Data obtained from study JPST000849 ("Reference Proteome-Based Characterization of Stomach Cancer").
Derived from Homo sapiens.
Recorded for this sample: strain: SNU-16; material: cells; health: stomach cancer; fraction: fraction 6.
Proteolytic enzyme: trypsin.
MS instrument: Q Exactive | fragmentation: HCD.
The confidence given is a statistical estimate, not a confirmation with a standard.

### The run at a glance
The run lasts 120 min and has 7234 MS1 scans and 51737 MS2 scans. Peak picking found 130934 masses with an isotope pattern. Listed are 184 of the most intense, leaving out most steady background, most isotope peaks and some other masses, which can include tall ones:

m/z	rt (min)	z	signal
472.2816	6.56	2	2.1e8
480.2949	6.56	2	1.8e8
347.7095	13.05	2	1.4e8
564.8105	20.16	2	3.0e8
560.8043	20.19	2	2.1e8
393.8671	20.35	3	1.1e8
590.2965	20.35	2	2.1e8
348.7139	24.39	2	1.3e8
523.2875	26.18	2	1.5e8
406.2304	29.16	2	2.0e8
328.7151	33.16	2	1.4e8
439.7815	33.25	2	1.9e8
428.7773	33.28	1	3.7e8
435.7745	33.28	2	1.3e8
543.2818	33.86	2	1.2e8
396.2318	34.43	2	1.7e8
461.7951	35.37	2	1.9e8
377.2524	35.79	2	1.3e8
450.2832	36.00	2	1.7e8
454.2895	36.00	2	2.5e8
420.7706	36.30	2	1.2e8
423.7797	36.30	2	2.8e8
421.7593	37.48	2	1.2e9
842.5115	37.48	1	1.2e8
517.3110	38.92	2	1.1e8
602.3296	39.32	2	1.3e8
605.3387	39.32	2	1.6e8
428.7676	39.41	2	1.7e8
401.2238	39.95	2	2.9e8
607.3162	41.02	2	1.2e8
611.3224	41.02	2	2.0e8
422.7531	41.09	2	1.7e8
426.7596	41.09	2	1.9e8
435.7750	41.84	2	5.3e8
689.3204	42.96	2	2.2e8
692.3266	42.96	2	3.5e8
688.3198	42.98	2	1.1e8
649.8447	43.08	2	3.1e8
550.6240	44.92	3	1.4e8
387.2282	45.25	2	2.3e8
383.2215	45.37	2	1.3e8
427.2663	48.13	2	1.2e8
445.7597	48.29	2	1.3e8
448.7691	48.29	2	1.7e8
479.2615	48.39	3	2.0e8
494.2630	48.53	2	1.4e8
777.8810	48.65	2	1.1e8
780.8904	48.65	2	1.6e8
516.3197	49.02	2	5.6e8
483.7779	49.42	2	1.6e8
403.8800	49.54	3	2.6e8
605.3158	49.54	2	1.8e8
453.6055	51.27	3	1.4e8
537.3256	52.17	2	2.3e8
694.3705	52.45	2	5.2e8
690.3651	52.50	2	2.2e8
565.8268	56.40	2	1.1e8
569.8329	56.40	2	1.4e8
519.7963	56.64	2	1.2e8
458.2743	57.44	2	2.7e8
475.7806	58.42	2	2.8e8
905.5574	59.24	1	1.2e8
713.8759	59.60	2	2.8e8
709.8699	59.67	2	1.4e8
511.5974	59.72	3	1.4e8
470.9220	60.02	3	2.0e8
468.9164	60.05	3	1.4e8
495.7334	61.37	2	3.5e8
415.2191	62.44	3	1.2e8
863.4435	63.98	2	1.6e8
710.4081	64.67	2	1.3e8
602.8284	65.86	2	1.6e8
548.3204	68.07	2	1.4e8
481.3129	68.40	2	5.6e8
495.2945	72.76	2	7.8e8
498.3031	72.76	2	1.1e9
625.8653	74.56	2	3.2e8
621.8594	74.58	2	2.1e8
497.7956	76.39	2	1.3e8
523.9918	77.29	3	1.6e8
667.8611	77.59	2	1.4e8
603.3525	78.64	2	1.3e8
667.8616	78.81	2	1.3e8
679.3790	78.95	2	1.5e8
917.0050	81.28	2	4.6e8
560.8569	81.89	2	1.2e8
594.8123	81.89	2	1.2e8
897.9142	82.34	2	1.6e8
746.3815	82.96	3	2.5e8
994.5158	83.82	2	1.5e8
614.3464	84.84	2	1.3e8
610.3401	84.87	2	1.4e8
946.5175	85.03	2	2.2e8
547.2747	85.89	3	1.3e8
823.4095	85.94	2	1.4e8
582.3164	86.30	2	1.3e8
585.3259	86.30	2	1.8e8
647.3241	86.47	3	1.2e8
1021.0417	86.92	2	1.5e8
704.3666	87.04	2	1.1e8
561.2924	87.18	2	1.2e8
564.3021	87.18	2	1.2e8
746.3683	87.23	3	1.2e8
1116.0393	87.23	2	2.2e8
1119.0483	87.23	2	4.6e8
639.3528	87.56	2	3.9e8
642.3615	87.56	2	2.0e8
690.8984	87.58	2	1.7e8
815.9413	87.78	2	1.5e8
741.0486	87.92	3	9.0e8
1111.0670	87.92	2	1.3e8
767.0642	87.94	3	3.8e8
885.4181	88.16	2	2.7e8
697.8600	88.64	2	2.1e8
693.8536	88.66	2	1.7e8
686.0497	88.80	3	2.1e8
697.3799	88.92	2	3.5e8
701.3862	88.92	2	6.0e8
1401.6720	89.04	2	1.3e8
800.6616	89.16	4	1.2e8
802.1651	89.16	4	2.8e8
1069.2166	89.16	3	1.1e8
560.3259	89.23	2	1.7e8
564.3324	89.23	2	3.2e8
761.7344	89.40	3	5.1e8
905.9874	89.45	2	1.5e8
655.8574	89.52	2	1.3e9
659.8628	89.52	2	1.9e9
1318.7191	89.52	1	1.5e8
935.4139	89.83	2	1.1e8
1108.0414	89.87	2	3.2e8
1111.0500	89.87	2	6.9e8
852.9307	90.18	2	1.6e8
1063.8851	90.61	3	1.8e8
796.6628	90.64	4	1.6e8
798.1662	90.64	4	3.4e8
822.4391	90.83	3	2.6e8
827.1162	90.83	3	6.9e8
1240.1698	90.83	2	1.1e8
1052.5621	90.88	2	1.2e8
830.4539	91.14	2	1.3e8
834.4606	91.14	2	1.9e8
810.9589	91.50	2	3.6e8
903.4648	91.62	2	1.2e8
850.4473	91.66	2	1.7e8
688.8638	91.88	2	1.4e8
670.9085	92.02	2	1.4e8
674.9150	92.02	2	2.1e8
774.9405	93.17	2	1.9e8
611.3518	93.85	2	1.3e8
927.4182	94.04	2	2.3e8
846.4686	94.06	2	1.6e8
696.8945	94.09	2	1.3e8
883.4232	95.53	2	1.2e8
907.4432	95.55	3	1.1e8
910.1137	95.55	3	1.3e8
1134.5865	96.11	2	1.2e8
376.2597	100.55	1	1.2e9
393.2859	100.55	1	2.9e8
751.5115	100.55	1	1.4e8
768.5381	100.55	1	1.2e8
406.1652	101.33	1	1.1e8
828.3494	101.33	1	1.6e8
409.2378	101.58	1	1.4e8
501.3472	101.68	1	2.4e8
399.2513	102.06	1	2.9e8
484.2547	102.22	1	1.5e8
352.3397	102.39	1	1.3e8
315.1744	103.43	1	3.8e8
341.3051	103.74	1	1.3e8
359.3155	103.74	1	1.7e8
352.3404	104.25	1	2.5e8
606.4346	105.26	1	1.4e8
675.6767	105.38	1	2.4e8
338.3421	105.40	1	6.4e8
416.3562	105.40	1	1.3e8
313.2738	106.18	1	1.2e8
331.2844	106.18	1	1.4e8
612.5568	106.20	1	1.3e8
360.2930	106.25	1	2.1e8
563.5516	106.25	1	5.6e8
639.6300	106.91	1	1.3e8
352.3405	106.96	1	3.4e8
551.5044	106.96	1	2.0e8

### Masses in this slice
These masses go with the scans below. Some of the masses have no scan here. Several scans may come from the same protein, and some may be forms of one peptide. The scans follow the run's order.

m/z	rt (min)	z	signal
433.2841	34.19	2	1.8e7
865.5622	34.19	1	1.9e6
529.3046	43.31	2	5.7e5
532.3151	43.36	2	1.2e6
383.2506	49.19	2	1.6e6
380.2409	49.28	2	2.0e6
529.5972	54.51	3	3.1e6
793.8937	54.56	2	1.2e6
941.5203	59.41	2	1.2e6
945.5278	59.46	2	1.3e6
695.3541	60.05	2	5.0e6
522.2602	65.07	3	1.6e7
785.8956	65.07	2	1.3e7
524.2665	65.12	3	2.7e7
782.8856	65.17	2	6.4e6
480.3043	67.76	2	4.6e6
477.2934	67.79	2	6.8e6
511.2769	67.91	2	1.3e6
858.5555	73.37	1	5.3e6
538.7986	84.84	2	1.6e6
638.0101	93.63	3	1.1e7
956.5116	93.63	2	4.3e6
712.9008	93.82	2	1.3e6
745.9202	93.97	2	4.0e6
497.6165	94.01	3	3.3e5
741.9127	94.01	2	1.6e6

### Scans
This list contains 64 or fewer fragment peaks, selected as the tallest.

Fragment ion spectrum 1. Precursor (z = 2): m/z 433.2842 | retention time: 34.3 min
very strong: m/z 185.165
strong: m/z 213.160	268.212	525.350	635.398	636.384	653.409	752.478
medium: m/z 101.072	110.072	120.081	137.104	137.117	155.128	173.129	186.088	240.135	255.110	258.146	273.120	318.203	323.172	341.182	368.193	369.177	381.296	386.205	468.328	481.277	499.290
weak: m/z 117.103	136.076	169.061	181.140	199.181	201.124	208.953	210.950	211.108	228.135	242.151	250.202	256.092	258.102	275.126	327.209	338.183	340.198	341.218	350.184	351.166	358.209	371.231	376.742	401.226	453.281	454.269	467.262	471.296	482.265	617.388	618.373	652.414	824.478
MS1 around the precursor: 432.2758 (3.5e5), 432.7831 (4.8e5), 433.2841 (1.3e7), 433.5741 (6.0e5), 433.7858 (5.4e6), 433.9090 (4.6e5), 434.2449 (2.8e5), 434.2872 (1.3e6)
Fragment matches:
185.165: a2
653.409: y6
636.384: y6-NH3
525.350: y5
213.160: b2
268.212: y2
635.398: y6-H2O
752.478: y7
155.128: y1
101.072: immonium Q
137.117: y1-H2O
273.120: internal QGS
255.110: internal QGS-H2O
240.135: internal GSI-H2O
258.146: internal GSI
386.205: internal QGSI
318.203: y6-H2O++
186.088: internal QG
173.129: internal SI-CO
468.328: y4
381.296: y3
228.135: internal VQ
371.231: internal GSIL
250.202: y2-H2O
376.742: y7++
201.124: internal SI
327.209: y6++
467.262: b5-H2O
341.218: b3
Putative IDs:
1) LVQGSILK[+8.0142] (99%)
Source protein: Proliferating cell nuclear antigen (PCNA, P12004)

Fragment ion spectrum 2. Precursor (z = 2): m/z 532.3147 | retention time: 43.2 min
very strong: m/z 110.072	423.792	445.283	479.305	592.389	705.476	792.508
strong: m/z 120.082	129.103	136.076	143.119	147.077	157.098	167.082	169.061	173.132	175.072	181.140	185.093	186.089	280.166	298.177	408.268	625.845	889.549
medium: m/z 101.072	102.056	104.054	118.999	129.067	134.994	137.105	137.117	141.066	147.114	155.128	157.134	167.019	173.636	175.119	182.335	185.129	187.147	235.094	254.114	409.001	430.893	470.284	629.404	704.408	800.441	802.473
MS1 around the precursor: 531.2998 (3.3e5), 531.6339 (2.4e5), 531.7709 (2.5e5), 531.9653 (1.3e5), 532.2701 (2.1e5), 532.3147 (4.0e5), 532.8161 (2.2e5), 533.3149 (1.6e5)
Fragment matches:
592.389: y5
792.508: y7
445.283: y8++
705.476: y6
479.305: y4
298.177: internal PSI
147.077: a2
181.140: y1
408.268: y3
280.166: internal PSI-H2O
175.072: b2
101.072: immonium Q
254.114: b3-H2O
Putative IDs:
1) SSPSILAVQR[+6.0201] (99%)
Source protein: Chromodomain-helicase-DNA-binding protein 1 (CHD1, O14646)

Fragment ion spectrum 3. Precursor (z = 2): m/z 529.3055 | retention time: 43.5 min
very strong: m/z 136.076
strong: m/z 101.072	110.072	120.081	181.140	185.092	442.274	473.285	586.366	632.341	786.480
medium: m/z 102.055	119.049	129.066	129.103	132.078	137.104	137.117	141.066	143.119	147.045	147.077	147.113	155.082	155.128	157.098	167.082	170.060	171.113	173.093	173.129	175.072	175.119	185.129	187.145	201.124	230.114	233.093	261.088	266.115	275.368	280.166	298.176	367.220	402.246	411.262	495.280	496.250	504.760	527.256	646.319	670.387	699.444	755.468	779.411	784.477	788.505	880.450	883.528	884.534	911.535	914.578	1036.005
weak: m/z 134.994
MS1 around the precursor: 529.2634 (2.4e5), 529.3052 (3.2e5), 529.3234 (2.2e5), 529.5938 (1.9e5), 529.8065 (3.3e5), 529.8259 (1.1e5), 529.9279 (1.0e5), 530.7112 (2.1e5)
Against scan 2, this peptide measures about 6.02 Da lighter. The peaks in common include that scan's b2. Moved by the same mass: that scan's y1 to 175.119, y3 to 402.246, y4 to 473.285, y5 to 586.366, y6 to 699.444.
Fragment matches:
586.366: y5
101.072: immonium Q
473.285: y4
442.274: y8++
786.480: y7
699.444: y6
175.119: y1
883.528: y8
298.176: internal PSI
280.166: internal PSI-H2O
402.246: y3
147.077: a2
175.072: b2
411.262: internal PSIL
Putative IDs:
1) SSPSILAVQR (99%)
Source protein: Chromodomain-helicase-DNA-binding protein 1 (CHD1, O14646)

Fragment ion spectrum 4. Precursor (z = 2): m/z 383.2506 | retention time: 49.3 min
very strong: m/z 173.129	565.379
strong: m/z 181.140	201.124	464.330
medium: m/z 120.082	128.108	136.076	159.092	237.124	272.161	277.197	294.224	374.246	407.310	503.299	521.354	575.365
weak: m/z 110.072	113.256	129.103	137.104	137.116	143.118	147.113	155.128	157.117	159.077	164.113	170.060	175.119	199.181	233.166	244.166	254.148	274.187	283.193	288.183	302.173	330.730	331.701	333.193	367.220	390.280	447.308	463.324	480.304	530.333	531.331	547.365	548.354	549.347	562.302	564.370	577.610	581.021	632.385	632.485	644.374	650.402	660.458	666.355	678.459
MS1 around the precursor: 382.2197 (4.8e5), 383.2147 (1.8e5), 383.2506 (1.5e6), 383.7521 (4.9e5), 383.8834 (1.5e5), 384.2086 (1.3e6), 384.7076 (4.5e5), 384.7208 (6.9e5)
Fragment matches:
173.129: a2
565.379: y5
464.330: y4
181.140: y1
201.124: b2
272.161: internal LTG
407.310: y3
374.246: prec-H2O++
277.197: y2-NH3
294.224: y2
547.365: y5-H2O
330.730: y6-H2O++
390.280: y3-NH3
164.113: y1-NH3
548.354: y5-NH3
159.077: internal TG
678.459: y6
302.173: b3
274.187: y5-H2O++
283.193: y5++
660.458: y6-H2O
447.308: y4-NH3
Putative IDs:
1) SLTGLIR[+6.0201] (99%)
Source protein: Plakophilin-3 (PKP3, Q9Y446)

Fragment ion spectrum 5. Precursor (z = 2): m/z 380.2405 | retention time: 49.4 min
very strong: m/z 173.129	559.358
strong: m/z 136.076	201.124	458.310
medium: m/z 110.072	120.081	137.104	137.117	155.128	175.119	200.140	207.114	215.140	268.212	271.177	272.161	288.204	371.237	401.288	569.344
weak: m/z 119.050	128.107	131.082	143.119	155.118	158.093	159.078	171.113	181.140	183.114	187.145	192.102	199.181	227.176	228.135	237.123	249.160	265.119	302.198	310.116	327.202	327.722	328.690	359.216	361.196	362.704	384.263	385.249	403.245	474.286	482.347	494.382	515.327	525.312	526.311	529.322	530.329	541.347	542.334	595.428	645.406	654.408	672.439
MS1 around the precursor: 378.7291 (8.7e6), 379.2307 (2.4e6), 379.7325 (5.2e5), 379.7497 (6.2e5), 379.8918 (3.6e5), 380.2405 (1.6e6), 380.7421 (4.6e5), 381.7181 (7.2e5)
Relative to scan 4, the neutral mass is about 6.02 Da lighter. The peaks in common include that scan's b2. Moved by the same mass: that scan's y1 to 175.119, y2 to 288.204, y3 to 401.288, y4 to 458.310, y5 to 559.358.
Fragment matches:
173.129: a2
559.358: y5
458.310: y4
201.124: b2
175.119: y1
271.177: y2-NH3
272.161: internal LTG
371.237: prec-H2O++
401.288: y3
215.140: internal LT
288.204: y2
187.145: internal LT-CO
327.722: y6-H2O++
541.347: y5-H2O
542.334: y5-NH3
199.181: internal LI-CO
227.176: internal LI
158.093: y1-NH3
143.119: internal GL-CO
183.114: b2-H2O
672.439: y6
159.078: internal TG
384.263: y3-NH3
131.082: internal TG-CO
385.249: internal LTGL
171.113: internal GL
Putative IDs:
1) SLTGLIR (99%)
Source protein: Plakophilin-3 (PKP3, Q9Y446)

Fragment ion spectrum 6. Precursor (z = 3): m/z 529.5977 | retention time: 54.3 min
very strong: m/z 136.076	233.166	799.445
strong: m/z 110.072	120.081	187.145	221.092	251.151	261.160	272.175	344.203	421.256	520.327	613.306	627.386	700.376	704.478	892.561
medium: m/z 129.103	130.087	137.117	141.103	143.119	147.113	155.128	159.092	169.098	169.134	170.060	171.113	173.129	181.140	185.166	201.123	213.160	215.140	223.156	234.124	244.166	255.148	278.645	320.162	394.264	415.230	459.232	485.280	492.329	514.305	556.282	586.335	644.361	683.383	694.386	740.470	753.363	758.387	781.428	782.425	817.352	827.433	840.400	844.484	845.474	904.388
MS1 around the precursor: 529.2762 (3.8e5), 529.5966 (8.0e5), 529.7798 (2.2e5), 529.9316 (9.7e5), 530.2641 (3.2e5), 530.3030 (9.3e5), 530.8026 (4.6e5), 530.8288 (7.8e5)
Fragment matches:
799.445: a8
136.076: immonium Y
344.203: y2
110.072: immonium H
613.306: y5
520.327: b5
251.151: b2
421.256: b4
223.156: a2
181.140: y1
840.400: y8-CH4SO
278.645: y4++
683.383: b6
753.363: y7-CH4SO
492.329: a5
556.282: y4
817.352: y7
827.433: b8
904.388: y8
459.232: y3
Putative IDs:
1) HIGLVYSGM[+15.9949]GPDYR[+6.0201] (99%)
Source protein: Proteasome subunit alpha type-2 (PSMA2, P25787)

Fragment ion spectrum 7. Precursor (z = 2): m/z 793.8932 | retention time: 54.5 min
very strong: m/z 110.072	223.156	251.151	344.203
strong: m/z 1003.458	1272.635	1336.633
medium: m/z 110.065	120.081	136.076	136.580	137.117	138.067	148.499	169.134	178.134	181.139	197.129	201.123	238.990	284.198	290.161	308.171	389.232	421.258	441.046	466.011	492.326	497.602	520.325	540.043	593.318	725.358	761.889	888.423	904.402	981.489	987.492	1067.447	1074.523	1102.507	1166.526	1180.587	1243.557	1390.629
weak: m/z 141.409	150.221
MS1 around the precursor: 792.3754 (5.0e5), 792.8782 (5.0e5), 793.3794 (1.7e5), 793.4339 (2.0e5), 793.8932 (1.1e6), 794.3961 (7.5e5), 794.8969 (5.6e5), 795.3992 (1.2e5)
The same neutral mass as scan 6, at another charge and at about the same time. Shared peaks include scan 6's b2, b4, b5, y1, y2 and y8.
Fragment matches:
223.156: a2
110.072: immonium H
344.203: y2
251.151: b2
1272.635: y12-CH4SO
1336.633: y12
1003.458: y9-CH4SO
761.889: prec-CH4SO++
1067.447: y9
421.258: b4
308.171: b3
520.325: b5
181.139: y1
1166.526: y10
136.076: immonium Y
290.161: b3-H2O
725.358: y13++
904.402: y8
284.198: internal IGL
Putative IDs:
1) HIGLVYSGM[+15.9949]GPDYR[+6.0201] (99%)
Source protein: Proteasome subunit alpha type-2 (PSMA2, P25787)

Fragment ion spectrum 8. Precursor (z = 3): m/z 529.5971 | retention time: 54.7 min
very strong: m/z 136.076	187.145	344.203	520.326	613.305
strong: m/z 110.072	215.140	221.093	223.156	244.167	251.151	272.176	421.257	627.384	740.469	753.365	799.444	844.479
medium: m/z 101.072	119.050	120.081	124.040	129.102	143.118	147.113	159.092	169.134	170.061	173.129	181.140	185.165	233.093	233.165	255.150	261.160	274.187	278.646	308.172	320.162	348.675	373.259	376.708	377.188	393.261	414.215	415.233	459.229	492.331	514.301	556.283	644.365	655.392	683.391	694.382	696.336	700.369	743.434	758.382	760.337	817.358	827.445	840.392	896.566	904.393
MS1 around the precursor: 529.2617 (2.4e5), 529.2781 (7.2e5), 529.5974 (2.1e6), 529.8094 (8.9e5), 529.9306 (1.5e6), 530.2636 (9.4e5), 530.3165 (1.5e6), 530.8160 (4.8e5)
The same precursor as scan 6 and at about the same time. Recurring here: scan 6's y1, y2, y3, y4, y4++, y5, y7 and y8.
Fragment matches:
136.076: immonium Y
344.203: y2
520.326: b5
613.305: y5
110.072: immonium H
421.257: b4
223.156: a2
251.151: b2
799.444: a8
753.365: y7-CH4SO
840.392: y8-CH4SO
556.283: y4
492.331: a5
181.140: y1
683.391: b6
827.445: b8
904.393: y8
817.358: y7
376.708: b7-H2O++
760.337: y6
278.646: y4++
308.172: b3
459.229: y3
393.261: a4
655.392: a6
Putative IDs:
1) HIGLVYSGM[+15.9949]GPDYR[+6.0201] (99%)
Source protein: Proteasome subunit alpha type-2 (PSMA2, P25787)

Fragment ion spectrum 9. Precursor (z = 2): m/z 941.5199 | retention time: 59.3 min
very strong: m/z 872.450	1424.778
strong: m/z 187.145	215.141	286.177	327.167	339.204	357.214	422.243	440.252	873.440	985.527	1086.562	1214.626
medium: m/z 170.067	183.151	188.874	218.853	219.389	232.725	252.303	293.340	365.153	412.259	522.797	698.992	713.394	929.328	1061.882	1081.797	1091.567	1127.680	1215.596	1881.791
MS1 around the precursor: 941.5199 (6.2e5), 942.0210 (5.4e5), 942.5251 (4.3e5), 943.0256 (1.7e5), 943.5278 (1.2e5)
Fragment matches:
872.450: y8
1424.778: y13
215.141: b2
187.145: a2
286.177: b3
1086.562: y10
339.204: b4-H2O
357.214: b4
1214.626: y11
440.252: b5-H2O
985.527: y9
Putative IDs:
1) TIAATPIQTLPQSQSTPK (90%)
Source protein: POU domain, class 2, transcription factor 1 (POU2F1, P14859)

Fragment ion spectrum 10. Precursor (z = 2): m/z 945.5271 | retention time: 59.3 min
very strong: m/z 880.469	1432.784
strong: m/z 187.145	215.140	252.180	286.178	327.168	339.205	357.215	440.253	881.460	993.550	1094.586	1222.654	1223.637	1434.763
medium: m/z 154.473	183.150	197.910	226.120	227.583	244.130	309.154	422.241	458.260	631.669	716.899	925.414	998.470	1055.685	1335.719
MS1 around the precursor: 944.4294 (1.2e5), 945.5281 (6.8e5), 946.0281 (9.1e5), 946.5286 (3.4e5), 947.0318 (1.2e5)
Relative to scan 9, this peptide measures about 8.01 Da heavier. The peaks in common include that scan's b2, b3 and b4. Moved by the same mass: scan 9's y8 to 880.469, y9 to 993.550, y10 to 1094.586, y11 to 1222.654, y13 to 1432.784.
Fragment matches:
880.469: y8
1432.784: y13
187.145: a2
286.178: b3
215.140: b2
1094.586: y10
440.253: y4
339.205: b4-H2O
357.215: b4
993.550: y9
252.180: y2
1222.654: y11
716.899: y13++
422.241: y4-H2O
458.260: b5
244.130: internal AAT
1335.719: y12
226.120: internal PQ
Putative IDs:
1) TIAATPIQTLPQSQSTPK[+8.0142] (99%)
Source protein: POU domain, class 2, transcription factor 1 (POU2F1, P14859)

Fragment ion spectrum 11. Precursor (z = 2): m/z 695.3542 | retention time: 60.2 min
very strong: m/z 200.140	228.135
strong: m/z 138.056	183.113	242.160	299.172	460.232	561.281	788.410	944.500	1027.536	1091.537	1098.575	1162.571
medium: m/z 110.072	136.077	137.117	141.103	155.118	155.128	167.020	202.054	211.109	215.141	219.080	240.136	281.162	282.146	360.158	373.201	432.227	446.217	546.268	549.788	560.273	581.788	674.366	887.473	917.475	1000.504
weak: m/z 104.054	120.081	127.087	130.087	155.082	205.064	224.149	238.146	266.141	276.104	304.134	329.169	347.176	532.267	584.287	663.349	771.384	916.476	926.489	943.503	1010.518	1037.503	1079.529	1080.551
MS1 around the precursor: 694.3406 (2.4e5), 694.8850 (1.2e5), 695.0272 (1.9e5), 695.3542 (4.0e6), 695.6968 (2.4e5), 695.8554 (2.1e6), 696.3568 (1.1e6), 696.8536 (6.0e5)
Fragment matches:
200.140: a2
228.135: b2
944.500: y9
788.410: y7
299.172: b3
1162.571: y11
1098.575: y11-CH4SO
460.232: y4
561.281: y5
1091.537: y10
1027.536: y10-CH4SO
242.160: y2
674.366: y6
219.080: internal AM[+15.9949]
373.201: y3
282.146: b3-NH3
137.117: y1-H2O
211.109: b2-NH3
887.473: y8
155.128: y1
281.162: b3-H2O
546.268: y10++
215.141: internal LT
581.788: y11++
549.788: y11-CH4SO++
584.287: b6-H2O
276.104: internal AM[+15.9949]G
926.489: y9-H2O
224.149: y2-H2O
104.054: immonium M
205.064: internal M[+15.9949]G
304.134: internal M[+15.9949]GV
329.169: y6-NH3++
771.384: y7-NH3
Putative IDs:
1) NLAM[+15.9949]GVNLTSMSK[+8.0142] (99%)
Source protein: Proliferating cell nuclear antigen (PCNA, P12004)

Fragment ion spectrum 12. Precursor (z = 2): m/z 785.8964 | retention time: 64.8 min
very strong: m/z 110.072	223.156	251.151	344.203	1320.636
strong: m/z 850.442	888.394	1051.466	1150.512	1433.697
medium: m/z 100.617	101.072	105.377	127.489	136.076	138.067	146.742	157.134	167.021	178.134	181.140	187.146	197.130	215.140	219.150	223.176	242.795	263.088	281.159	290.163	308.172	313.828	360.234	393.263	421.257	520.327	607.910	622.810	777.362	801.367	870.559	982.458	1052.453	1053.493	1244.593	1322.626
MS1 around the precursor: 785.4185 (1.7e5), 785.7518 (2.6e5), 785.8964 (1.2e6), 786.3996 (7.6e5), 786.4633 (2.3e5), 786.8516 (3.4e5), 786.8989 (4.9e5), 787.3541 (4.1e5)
Against scan 8, this peptide measures about 15.99 Da lighter. Shared peaks include scan 8's b2, b3, b4, b5, y1 and y2. Shifted by that mass: scan 8's y7 to 801.367, y8 to 888.394.
Fragment matches:
223.156: a2
1320.636: y12
110.072: immonium H
344.203: y2
251.151: b2
1051.466: y9
888.394: y8
181.140: y1
308.172: b3
393.263: a4
801.367: y7
421.257: b4
520.327: b5
136.076: immonium Y
290.163: b3-H2O
Putative IDs:
1) HIGLVYSGMGPDYR[+6.0201] (99%)
Source protein: Proteasome subunit alpha type-2 (PSMA2, P25787)

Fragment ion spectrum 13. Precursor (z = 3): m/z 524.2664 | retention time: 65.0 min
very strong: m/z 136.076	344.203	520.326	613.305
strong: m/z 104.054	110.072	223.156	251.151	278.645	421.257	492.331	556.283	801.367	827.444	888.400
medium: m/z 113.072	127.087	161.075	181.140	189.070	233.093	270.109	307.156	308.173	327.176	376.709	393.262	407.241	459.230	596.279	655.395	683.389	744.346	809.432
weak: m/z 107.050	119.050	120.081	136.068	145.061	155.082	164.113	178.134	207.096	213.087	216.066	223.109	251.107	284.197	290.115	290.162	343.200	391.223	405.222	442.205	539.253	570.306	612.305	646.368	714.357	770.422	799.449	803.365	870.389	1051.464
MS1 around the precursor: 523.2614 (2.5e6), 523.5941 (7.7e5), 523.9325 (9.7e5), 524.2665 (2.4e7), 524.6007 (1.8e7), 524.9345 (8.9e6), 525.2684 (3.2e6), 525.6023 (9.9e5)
Same neutral mass as scan 12, in a different charge state and at about the same time. Recurring here: that scan's b3, b4, b5, y1, y2, y7, y8 and y9.
Fragment matches:
136.076: immonium Y
344.203: y2
613.305: y5
520.326: b5
104.054: immonium M
421.257: b4
801.367: y7
110.072: immonium H
251.151: b2
888.400: y8
556.283: y4
278.645: y4++
827.444: b8
223.156: a2
492.331: a5
744.346: y6
683.389: b6
459.230: y3
181.140: y1
307.156: y5++
393.262: a4
308.173: b3
809.432: b8-H2O
376.709: b7-H2O++
127.087: internal GP-CO
161.075: internal GM-CO
270.109: internal GPD
327.176: y2-NH3
596.279: y5-NH3
189.070: internal GM
655.395: a6
290.162: b3-H2O
213.087: internal PD
155.082: internal GP
799.449: a8
405.222: b8-H2O++
539.253: y4-NH3
284.197: internal IGL
1051.464: y9
164.113: y1-NH3
870.389: y8-H2O
442.205: y3-NH3
145.061: internal SG
770.422: b7
Putative IDs:
1) HIGLVYSGMGPDYR[+6.0201] (99%)
Source protein: Proteasome subunit alpha type-2 (PSMA2, P25787)

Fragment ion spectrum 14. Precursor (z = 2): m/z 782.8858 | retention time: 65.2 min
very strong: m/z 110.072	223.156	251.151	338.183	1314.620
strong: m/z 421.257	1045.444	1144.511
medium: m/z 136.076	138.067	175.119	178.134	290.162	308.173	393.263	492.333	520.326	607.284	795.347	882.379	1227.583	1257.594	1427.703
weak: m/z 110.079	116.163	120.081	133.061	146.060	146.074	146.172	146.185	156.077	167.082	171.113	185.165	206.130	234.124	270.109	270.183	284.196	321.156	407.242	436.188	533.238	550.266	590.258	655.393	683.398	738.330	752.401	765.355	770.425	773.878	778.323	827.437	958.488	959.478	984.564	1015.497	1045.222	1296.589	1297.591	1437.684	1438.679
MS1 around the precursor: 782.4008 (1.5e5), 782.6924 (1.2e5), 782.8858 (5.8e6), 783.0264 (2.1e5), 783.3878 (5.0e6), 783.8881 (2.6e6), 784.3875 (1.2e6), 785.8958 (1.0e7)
Relative to scan 13, the neutral mass is about 6.02 Da lighter. Shared peaks include scan 13's b2, b3, b4, b5, b7 and b8. Shifted by that mass: scan 13's y1 to 175.119, y2 to 338.183, y4 to 550.266, y5 to 607.284, y6 to 738.330.
Fragment matches:
223.156: a2
1314.620: y12
338.183: y2
110.072: immonium H
251.151: b2
1045.444: y9
1144.511: y10
421.257: b4
882.379: y8
1427.703: y13
520.326: b5
308.173: b3
290.162: b3-H2O
393.263: a4
1227.583: b12
795.347: y7
1257.594: y11
136.076: immonium Y
175.119: y1
607.284: y5
492.333: a5
284.196: internal IGL
590.258: y5-NH3
321.156: y2-NH3
773.878: prec-H2O++
738.330: y6
958.488: b9
550.266: y4
1297.591: y12-NH3
1015.497: b10
171.113: internal IG
533.238: y4-NH3
770.425: b7
270.183: internal GLV
270.109: internal GPD
778.323: y7-NH3
827.437: b8
436.188: y3-NH3
Putative IDs:
1) HIGLVYSGMGPDYR (99%)
Source protein: Proteasome subunit alpha type-2 (PSMA2, P25787)

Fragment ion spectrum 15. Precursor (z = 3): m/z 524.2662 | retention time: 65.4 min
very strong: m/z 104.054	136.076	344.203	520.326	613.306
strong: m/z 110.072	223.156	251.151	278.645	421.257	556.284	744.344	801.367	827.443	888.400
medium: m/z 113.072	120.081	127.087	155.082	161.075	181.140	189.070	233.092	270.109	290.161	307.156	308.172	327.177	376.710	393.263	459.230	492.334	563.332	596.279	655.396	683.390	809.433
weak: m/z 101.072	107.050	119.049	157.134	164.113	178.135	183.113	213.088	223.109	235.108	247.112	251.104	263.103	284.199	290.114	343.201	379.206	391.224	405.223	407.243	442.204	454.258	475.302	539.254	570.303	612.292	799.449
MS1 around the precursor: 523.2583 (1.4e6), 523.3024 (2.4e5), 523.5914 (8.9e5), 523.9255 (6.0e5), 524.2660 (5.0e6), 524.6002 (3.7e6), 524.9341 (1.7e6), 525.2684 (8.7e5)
The same precursor as scan 13 and at about the same time. Recurring here: that scan's y3, y4, y4++, y5, y5++, y6, y7 and y8.
Fragment matches:
136.076: immonium Y
344.203: y2
613.306: y5
520.326: b5
104.054: immonium M
421.257: b4
110.072: immonium H
801.367: y7
251.151: b2
888.400: y8
556.284: y4
827.443: b8
223.156: a2
278.645: y4++
744.344: y6
459.230: y3
181.140: y1
492.334: a5
683.390: b6
393.263: a4
307.156: y5++
308.172: b3
809.433: b8-H2O
233.092: internal YS-H2O
127.087: internal GP-CO
376.710: b7-H2O++
161.075: internal GM-CO
270.109: internal GPD
596.279: y5-NH3
189.070: internal GM
327.177: y2-NH3
155.082: internal GP
290.161: b3-H2O
655.396: a6
405.223: b8-H2O++
799.449: a8
539.254: y4-NH3
213.088: internal PD
223.109: internal YS-CO
164.113: y1-NH3
284.199: internal IGL
442.204: y3-NH3
251.104: internal YS
Putative IDs:
1) HIGLVYSGMGPDYR[+6.0201] (99%)
Source protein: Proteasome subunit alpha type-2 (PSMA2, P25787)

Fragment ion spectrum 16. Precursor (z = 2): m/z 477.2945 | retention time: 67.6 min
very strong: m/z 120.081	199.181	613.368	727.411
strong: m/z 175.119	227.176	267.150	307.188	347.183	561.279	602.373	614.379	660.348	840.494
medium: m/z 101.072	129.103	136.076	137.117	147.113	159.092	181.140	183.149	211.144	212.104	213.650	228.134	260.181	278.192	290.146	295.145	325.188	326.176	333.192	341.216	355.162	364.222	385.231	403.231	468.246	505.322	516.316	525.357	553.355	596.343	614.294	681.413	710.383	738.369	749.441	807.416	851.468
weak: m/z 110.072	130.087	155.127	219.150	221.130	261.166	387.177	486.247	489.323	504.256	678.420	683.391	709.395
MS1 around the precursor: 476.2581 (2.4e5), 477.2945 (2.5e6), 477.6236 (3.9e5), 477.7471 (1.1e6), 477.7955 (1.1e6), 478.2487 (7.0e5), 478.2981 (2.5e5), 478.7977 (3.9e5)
Fragment matches:
199.181: a2
727.411: y6
613.368: y5
227.176: b2
175.119: y1
307.188: y5++
840.494: y7
403.231: y3
228.134: internal LN
341.216: b3
183.149: internal PL-CO
516.316: y4
710.383: y6-NH3
212.104: internal NP
211.144: internal PL
325.188: internal LNP
290.146: y2
596.343: y5-NH3
709.395: y6-H2O
Putative IDs:
1) ILNPLLDR (99%)
Source protein: Plakophilin-3 (PKP3, Q9Y446)

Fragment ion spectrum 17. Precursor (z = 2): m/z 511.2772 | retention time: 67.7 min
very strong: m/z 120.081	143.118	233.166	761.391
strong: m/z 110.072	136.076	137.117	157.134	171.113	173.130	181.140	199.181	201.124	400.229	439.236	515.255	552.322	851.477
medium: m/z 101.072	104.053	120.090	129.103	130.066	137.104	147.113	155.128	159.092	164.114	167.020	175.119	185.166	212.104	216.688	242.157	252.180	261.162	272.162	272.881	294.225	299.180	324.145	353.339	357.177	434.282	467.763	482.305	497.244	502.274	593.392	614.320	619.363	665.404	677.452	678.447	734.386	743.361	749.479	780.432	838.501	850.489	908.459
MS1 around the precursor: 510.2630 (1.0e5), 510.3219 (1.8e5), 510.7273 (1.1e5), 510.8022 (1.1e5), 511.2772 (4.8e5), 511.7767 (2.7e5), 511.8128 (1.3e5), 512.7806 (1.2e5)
Fragment matches:
120.081: immonium F
233.166: a2
761.391: y7
515.255: y5
137.117: y1-H2O
400.229: y4
614.320: y6
155.128: y1
261.162: b2
299.180: y3
502.274: prec-H2O++
908.459: y8
242.157: y2
497.244: y5-H2O
Putative IDs:
1) LFFVDTGSK[+8.0142] (99%)
Source protein: Ribosome biogenesis protein NOP53 (NOP53, Q9NZM5)

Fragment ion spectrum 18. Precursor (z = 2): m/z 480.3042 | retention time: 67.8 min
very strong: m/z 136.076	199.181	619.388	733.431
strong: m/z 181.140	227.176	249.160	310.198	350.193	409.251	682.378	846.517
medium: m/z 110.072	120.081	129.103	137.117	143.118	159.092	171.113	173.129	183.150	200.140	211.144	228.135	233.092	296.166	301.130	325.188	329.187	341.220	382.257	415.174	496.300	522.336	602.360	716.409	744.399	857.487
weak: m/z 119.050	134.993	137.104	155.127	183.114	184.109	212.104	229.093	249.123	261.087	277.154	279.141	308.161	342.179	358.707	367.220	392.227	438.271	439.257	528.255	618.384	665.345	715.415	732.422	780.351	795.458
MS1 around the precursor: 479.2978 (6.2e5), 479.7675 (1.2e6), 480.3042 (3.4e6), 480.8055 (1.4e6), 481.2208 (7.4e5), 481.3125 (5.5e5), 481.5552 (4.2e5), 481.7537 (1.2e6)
Compared with scan 16, this peptide measures about 6.02 Da heavier. The peaks in common include scan 16's b2 and b3. Shifted by that mass: that scan's y1 to 181.140, y2 to 296.166, y3 to 409.251, y4 to 522.336, y5 to 619.388.
Fragment matches:
619.388: y5
733.431: y6
199.181: a2
227.176: b2
181.140: y1
310.198: y5++
846.517: y7
409.251: y3
522.336: y4
228.135: internal LN
716.409: y6-NH3
296.166: y2
200.140: internal LN-CO
341.220: b3
183.150: internal PL-CO
602.360: y5-NH3
211.144: internal PL
325.188: internal LNP
367.220: y6++
212.104: internal NP
392.227: y3-NH3
438.271: b4
358.707: y6-NH3++
439.257: internal PLLD
279.141: y2-NH3
715.415: y6-H2O
184.109: internal NP-CO
Putative IDs:
1) ILNPLLDR[+6.0201] (99%)
Source protein: Plakophilin-3 (PKP3, Q9Y446)

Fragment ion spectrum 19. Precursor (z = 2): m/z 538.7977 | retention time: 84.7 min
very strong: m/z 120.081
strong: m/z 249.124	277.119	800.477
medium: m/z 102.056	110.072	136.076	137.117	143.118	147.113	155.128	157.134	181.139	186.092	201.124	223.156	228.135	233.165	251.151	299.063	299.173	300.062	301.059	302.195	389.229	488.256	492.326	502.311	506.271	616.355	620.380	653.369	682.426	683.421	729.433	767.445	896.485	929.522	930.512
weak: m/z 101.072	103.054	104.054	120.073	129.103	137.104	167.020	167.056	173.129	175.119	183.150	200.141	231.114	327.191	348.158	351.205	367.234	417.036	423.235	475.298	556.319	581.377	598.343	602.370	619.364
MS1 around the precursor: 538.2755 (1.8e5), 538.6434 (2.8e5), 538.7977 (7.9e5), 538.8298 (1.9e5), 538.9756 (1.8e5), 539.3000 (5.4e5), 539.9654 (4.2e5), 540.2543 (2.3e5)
Fragment matches:
120.081: immonium F
249.124: a2
800.477: y7
277.119: b2
102.056: immonium E
389.229: y3
929.522: y8
616.355: y5
155.128: y1
729.433: y6
302.195: y2
228.135: internal LN
502.311: y4
137.117: y1-H2O
201.124: internal LS
299.173: internal ALN
348.158: b3
200.141: internal LN-CO
598.343: y5-H2O
173.129: internal LS-CO
Putative IDs:
1) FEALNLSFK[+8.0142] (99%)
Source protein: POU domain, class 2, transcription factor 1 (POU2F1, P14859) (or a close relative)

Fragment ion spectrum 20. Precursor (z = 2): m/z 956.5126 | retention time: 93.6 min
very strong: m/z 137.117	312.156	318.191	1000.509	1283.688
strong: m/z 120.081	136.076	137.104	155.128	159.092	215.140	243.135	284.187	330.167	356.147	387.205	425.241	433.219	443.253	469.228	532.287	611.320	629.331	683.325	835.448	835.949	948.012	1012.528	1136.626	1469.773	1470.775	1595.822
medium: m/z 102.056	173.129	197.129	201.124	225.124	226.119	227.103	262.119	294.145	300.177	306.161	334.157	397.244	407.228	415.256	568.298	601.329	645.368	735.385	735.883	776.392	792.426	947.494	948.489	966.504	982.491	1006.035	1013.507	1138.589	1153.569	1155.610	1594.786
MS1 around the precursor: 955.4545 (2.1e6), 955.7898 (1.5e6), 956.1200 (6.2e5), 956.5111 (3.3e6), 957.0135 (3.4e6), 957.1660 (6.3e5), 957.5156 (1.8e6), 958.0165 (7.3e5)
Fragment matches:
318.191: y2
1000.509: y8
312.156: b3-H2O
137.117: y1-H2O
1283.688: y10
215.140: a2
155.128: y1
136.076: immonium Y
425.241: b4-H2O
1136.626: y9
159.092: immonium W
433.219: y3
330.167: b3
243.135: b2
1470.775: y11 isotope
1469.773: y11
835.949: y13++ isotope
629.331: b5
611.320: b5-H2O
469.228: internal PEEL
683.325: internal PEELVD
387.205: internal SLW
356.147: internal PEE
532.287: y4
443.253: b4
835.448: y13++
120.081: immonium F
284.187: internal FK[+8.0142]
201.124: internal IS
776.392: b6
735.883: y11++ isotope
334.157: internal WF
735.385: y11++
415.256: a4
568.298: internal PEELV
982.491: y8-H2O
645.368: y5
306.161: internal WF-CO
227.103: internal PE
225.124: b2-H2O
173.129: internal IS-CO
102.056: a1
Putative IDs:
1) EISLWFK[+8.0142]PEELVDYK[+8.0142] (99%)
Source protein: Nucleoside diphosphate kinase B (NME2, P22392)

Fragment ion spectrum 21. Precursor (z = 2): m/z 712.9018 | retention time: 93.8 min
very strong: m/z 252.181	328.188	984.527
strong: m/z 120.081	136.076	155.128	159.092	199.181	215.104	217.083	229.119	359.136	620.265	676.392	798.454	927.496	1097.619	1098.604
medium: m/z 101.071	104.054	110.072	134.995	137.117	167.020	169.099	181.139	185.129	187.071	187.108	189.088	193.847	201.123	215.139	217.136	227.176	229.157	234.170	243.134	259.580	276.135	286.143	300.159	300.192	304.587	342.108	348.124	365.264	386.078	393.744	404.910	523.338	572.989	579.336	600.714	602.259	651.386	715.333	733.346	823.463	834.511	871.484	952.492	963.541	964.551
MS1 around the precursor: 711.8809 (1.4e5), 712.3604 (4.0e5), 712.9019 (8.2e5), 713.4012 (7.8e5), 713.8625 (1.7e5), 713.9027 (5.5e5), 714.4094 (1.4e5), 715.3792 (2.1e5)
Fragment matches:
984.527: y9
328.188: b3
252.181: y2
215.104: b2
120.081: immonium F
199.181: internal LL-CO
1097.619: y10
798.454: y7
155.128: y1
229.119: internal DL
927.496: y8
523.338: y5
187.108: a2
365.264: y3
137.117: y1-H2O
227.176: internal LL
651.386: y6
234.170: y2-H2O
187.071: internal GE
300.192: a3
300.159: internal LGE
101.071: immonium Q
201.123: internal DL-CO
276.135: internal FQ
185.129: internal AL
Putative IDs:
1) VDLLGEFQSALPK[+8.0142] (99%)
Source protein: Interferon-stimulated 20 kDa exonuclease-like 2 (ISG20L2, Q9H9L3)

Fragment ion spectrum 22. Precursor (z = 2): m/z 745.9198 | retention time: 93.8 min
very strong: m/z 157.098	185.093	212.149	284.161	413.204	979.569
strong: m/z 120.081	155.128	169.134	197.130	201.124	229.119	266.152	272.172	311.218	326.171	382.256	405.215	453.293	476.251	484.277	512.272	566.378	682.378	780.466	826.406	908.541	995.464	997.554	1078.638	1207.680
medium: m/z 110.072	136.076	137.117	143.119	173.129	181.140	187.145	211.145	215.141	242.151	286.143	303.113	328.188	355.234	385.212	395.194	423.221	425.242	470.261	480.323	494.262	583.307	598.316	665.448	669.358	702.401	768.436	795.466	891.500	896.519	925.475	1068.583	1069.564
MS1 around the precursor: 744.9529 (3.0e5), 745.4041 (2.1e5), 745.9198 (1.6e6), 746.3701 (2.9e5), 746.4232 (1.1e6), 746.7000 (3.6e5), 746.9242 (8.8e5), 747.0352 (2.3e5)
Fragment matches:
413.204: b4
979.569: y10
185.093: b2
284.161: b3
212.149: y2
157.098: a2
1078.638: y11
512.272: b5
1207.680: y12
382.256: y4
326.171: internal PVE
566.378: y6
908.541: y9
197.130: internal PV
453.293: y5
229.119: internal VE
266.152: b3-H2O
311.218: y3
780.466: y8
484.277: a5
169.134: internal PV-CO
201.124: internal VE-CO
155.128: y1
137.117: y1-H2O
385.212: a4
494.262: b5-H2O
425.242: internal PVEV
583.307: b6
665.448: y7
328.188: internal VEV
395.194: b4-H2O
242.151: internal AAV
891.500: y9-NH3
702.401: y14++
355.234: internal VLAA
Putative IDs:
1) SPVEVAQDVLAAVGK[+8.0142] (99%)
Source protein: Dehydrogenase/reductase SDR family member 7B (DHRS7B, Q6IAN0)

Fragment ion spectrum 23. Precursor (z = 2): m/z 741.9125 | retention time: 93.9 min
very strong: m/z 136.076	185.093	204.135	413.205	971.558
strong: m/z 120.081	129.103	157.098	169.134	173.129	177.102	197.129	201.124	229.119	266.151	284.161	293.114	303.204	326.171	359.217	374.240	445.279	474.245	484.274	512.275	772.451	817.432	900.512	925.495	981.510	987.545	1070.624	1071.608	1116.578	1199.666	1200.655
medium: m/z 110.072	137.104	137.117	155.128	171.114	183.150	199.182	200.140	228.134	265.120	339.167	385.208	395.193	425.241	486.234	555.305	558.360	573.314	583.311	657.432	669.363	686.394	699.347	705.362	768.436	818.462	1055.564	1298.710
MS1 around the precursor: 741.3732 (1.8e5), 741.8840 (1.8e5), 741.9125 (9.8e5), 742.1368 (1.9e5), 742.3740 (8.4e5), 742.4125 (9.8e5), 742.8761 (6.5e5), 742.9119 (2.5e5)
Against scan 22, the neutral mass is about 8.01 Da lighter. Shared peaks include scan 22's b2, b3, b4, b5 and b6. Shifted by that mass: that scan's y2 to 204.135, y3 to 303.204, y4 to 374.240, y5 to 445.279, y6 to 558.360.
Fragment matches:
413.205: b4
971.558: y10
185.093: b2
204.135: y2
157.098: a2
284.161: b3
1070.624: y11
1199.666: y12
512.275: b5
201.124: internal VE-CO
197.129: internal PV
445.279: y5
326.171: internal PVE
169.134: internal PV-CO
303.204: y3
374.240: y4
900.512: y9
129.103: y1-H2O
772.451: y8
266.151: b3-H2O
229.119: internal VE
558.360: y6
657.432: y7
171.114: internal VA
395.193: b4-H2O
583.311: b6
228.134: internal AVG
385.208: a4
425.241: internal PVEV
Putative IDs:
1) SPVEVAQDVLAAVGK (99%)
Source protein: Dehydrogenase/reductase SDR family member 7B (DHRS7B, Q6IAN0)

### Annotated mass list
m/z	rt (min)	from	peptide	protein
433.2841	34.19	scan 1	LVQGSILK[+8.0142]	PCNA
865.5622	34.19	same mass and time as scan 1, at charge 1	LVQGSILK[+8.0142]	PCNA
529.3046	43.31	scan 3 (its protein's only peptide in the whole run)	SSPSILAVQR	CHD1 (rests on one peptide)
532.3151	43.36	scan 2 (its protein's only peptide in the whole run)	SSPSILAVQR[+6.0201]	CHD1 (rests on one peptide)
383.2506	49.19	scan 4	SLTGLIR[+6.0201]	PKP3
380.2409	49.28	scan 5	SLTGLIR	PKP3
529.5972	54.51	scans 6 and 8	HIGLVYSGM[+15.9949]GPDYR[+6.0201]	PSMA2
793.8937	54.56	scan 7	HIGLVYSGM[+15.9949]GPDYR[+6.0201]	PSMA2
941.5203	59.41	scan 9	TIAATPIQTLPQSQSTPK	POU2F1
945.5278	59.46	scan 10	TIAATPIQTLPQSQSTPK[+8.0142]	POU2F1
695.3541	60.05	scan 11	NLAM[+15.9949]GVNLTSMSK[+8.0142]	PCNA
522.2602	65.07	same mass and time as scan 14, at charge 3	HIGLVYSGMGPDYR	PSMA2
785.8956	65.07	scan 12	HIGLVYSGMGPDYR[+6.0201]	PSMA2
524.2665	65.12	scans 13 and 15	HIGLVYSGMGPDYR[+6.0201]	PSMA2
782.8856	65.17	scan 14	HIGLVYSGMGPDYR	PSMA2
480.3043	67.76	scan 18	ILNPLLDR[+6.0201]	PKP3
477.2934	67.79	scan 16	ILNPLLDR	PKP3
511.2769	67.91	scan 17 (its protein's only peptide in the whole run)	LFFVDTGSK[+8.0142]	NOP53 (rests on one peptide)
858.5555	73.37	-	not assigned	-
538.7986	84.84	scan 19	FEALNLSFK[+8.0142]	POU2F1 (or a close relative)
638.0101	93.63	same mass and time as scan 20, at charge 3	EISLWFK[+8.0142]PEELVDYK[+8.0142]	NME2
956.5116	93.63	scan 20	EISLWFK[+8.0142]PEELVDYK[+8.0142]	NME2
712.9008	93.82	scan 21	VDLLGEFQSALPK[+8.0142]	ISG20L2
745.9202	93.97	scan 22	SPVEVAQDVLAAVGK[+8.0142]	DHRS7B
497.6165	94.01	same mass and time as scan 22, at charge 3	SPVEVAQDVLAAVGK[+8.0142]	DHRS7B
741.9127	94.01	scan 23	SPVEVAQDVLAAVGK	DHRS7B

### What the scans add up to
- Scans 1 and 11: 2 peptides of Proliferating cell nuclear antigen (PCNA, P12004). These scans cover residues 6-13 and 65-77 of its 261 residues.
- Scans 4, 5, 16 and 18: 2 peptides of Plakophilin-3 (PKP3, Q9Y446). These scans cover residues 656-663 and 674-680 of its 797 residues.
- Scans 9, 10 and 19: 2 peptides of POU domain, class 2, transcription factor 1 (POU2F1, P14859). These scans cover residues 255-272 and 329-337 of its 743 residues. 1 of the peptides could also come from a close relative.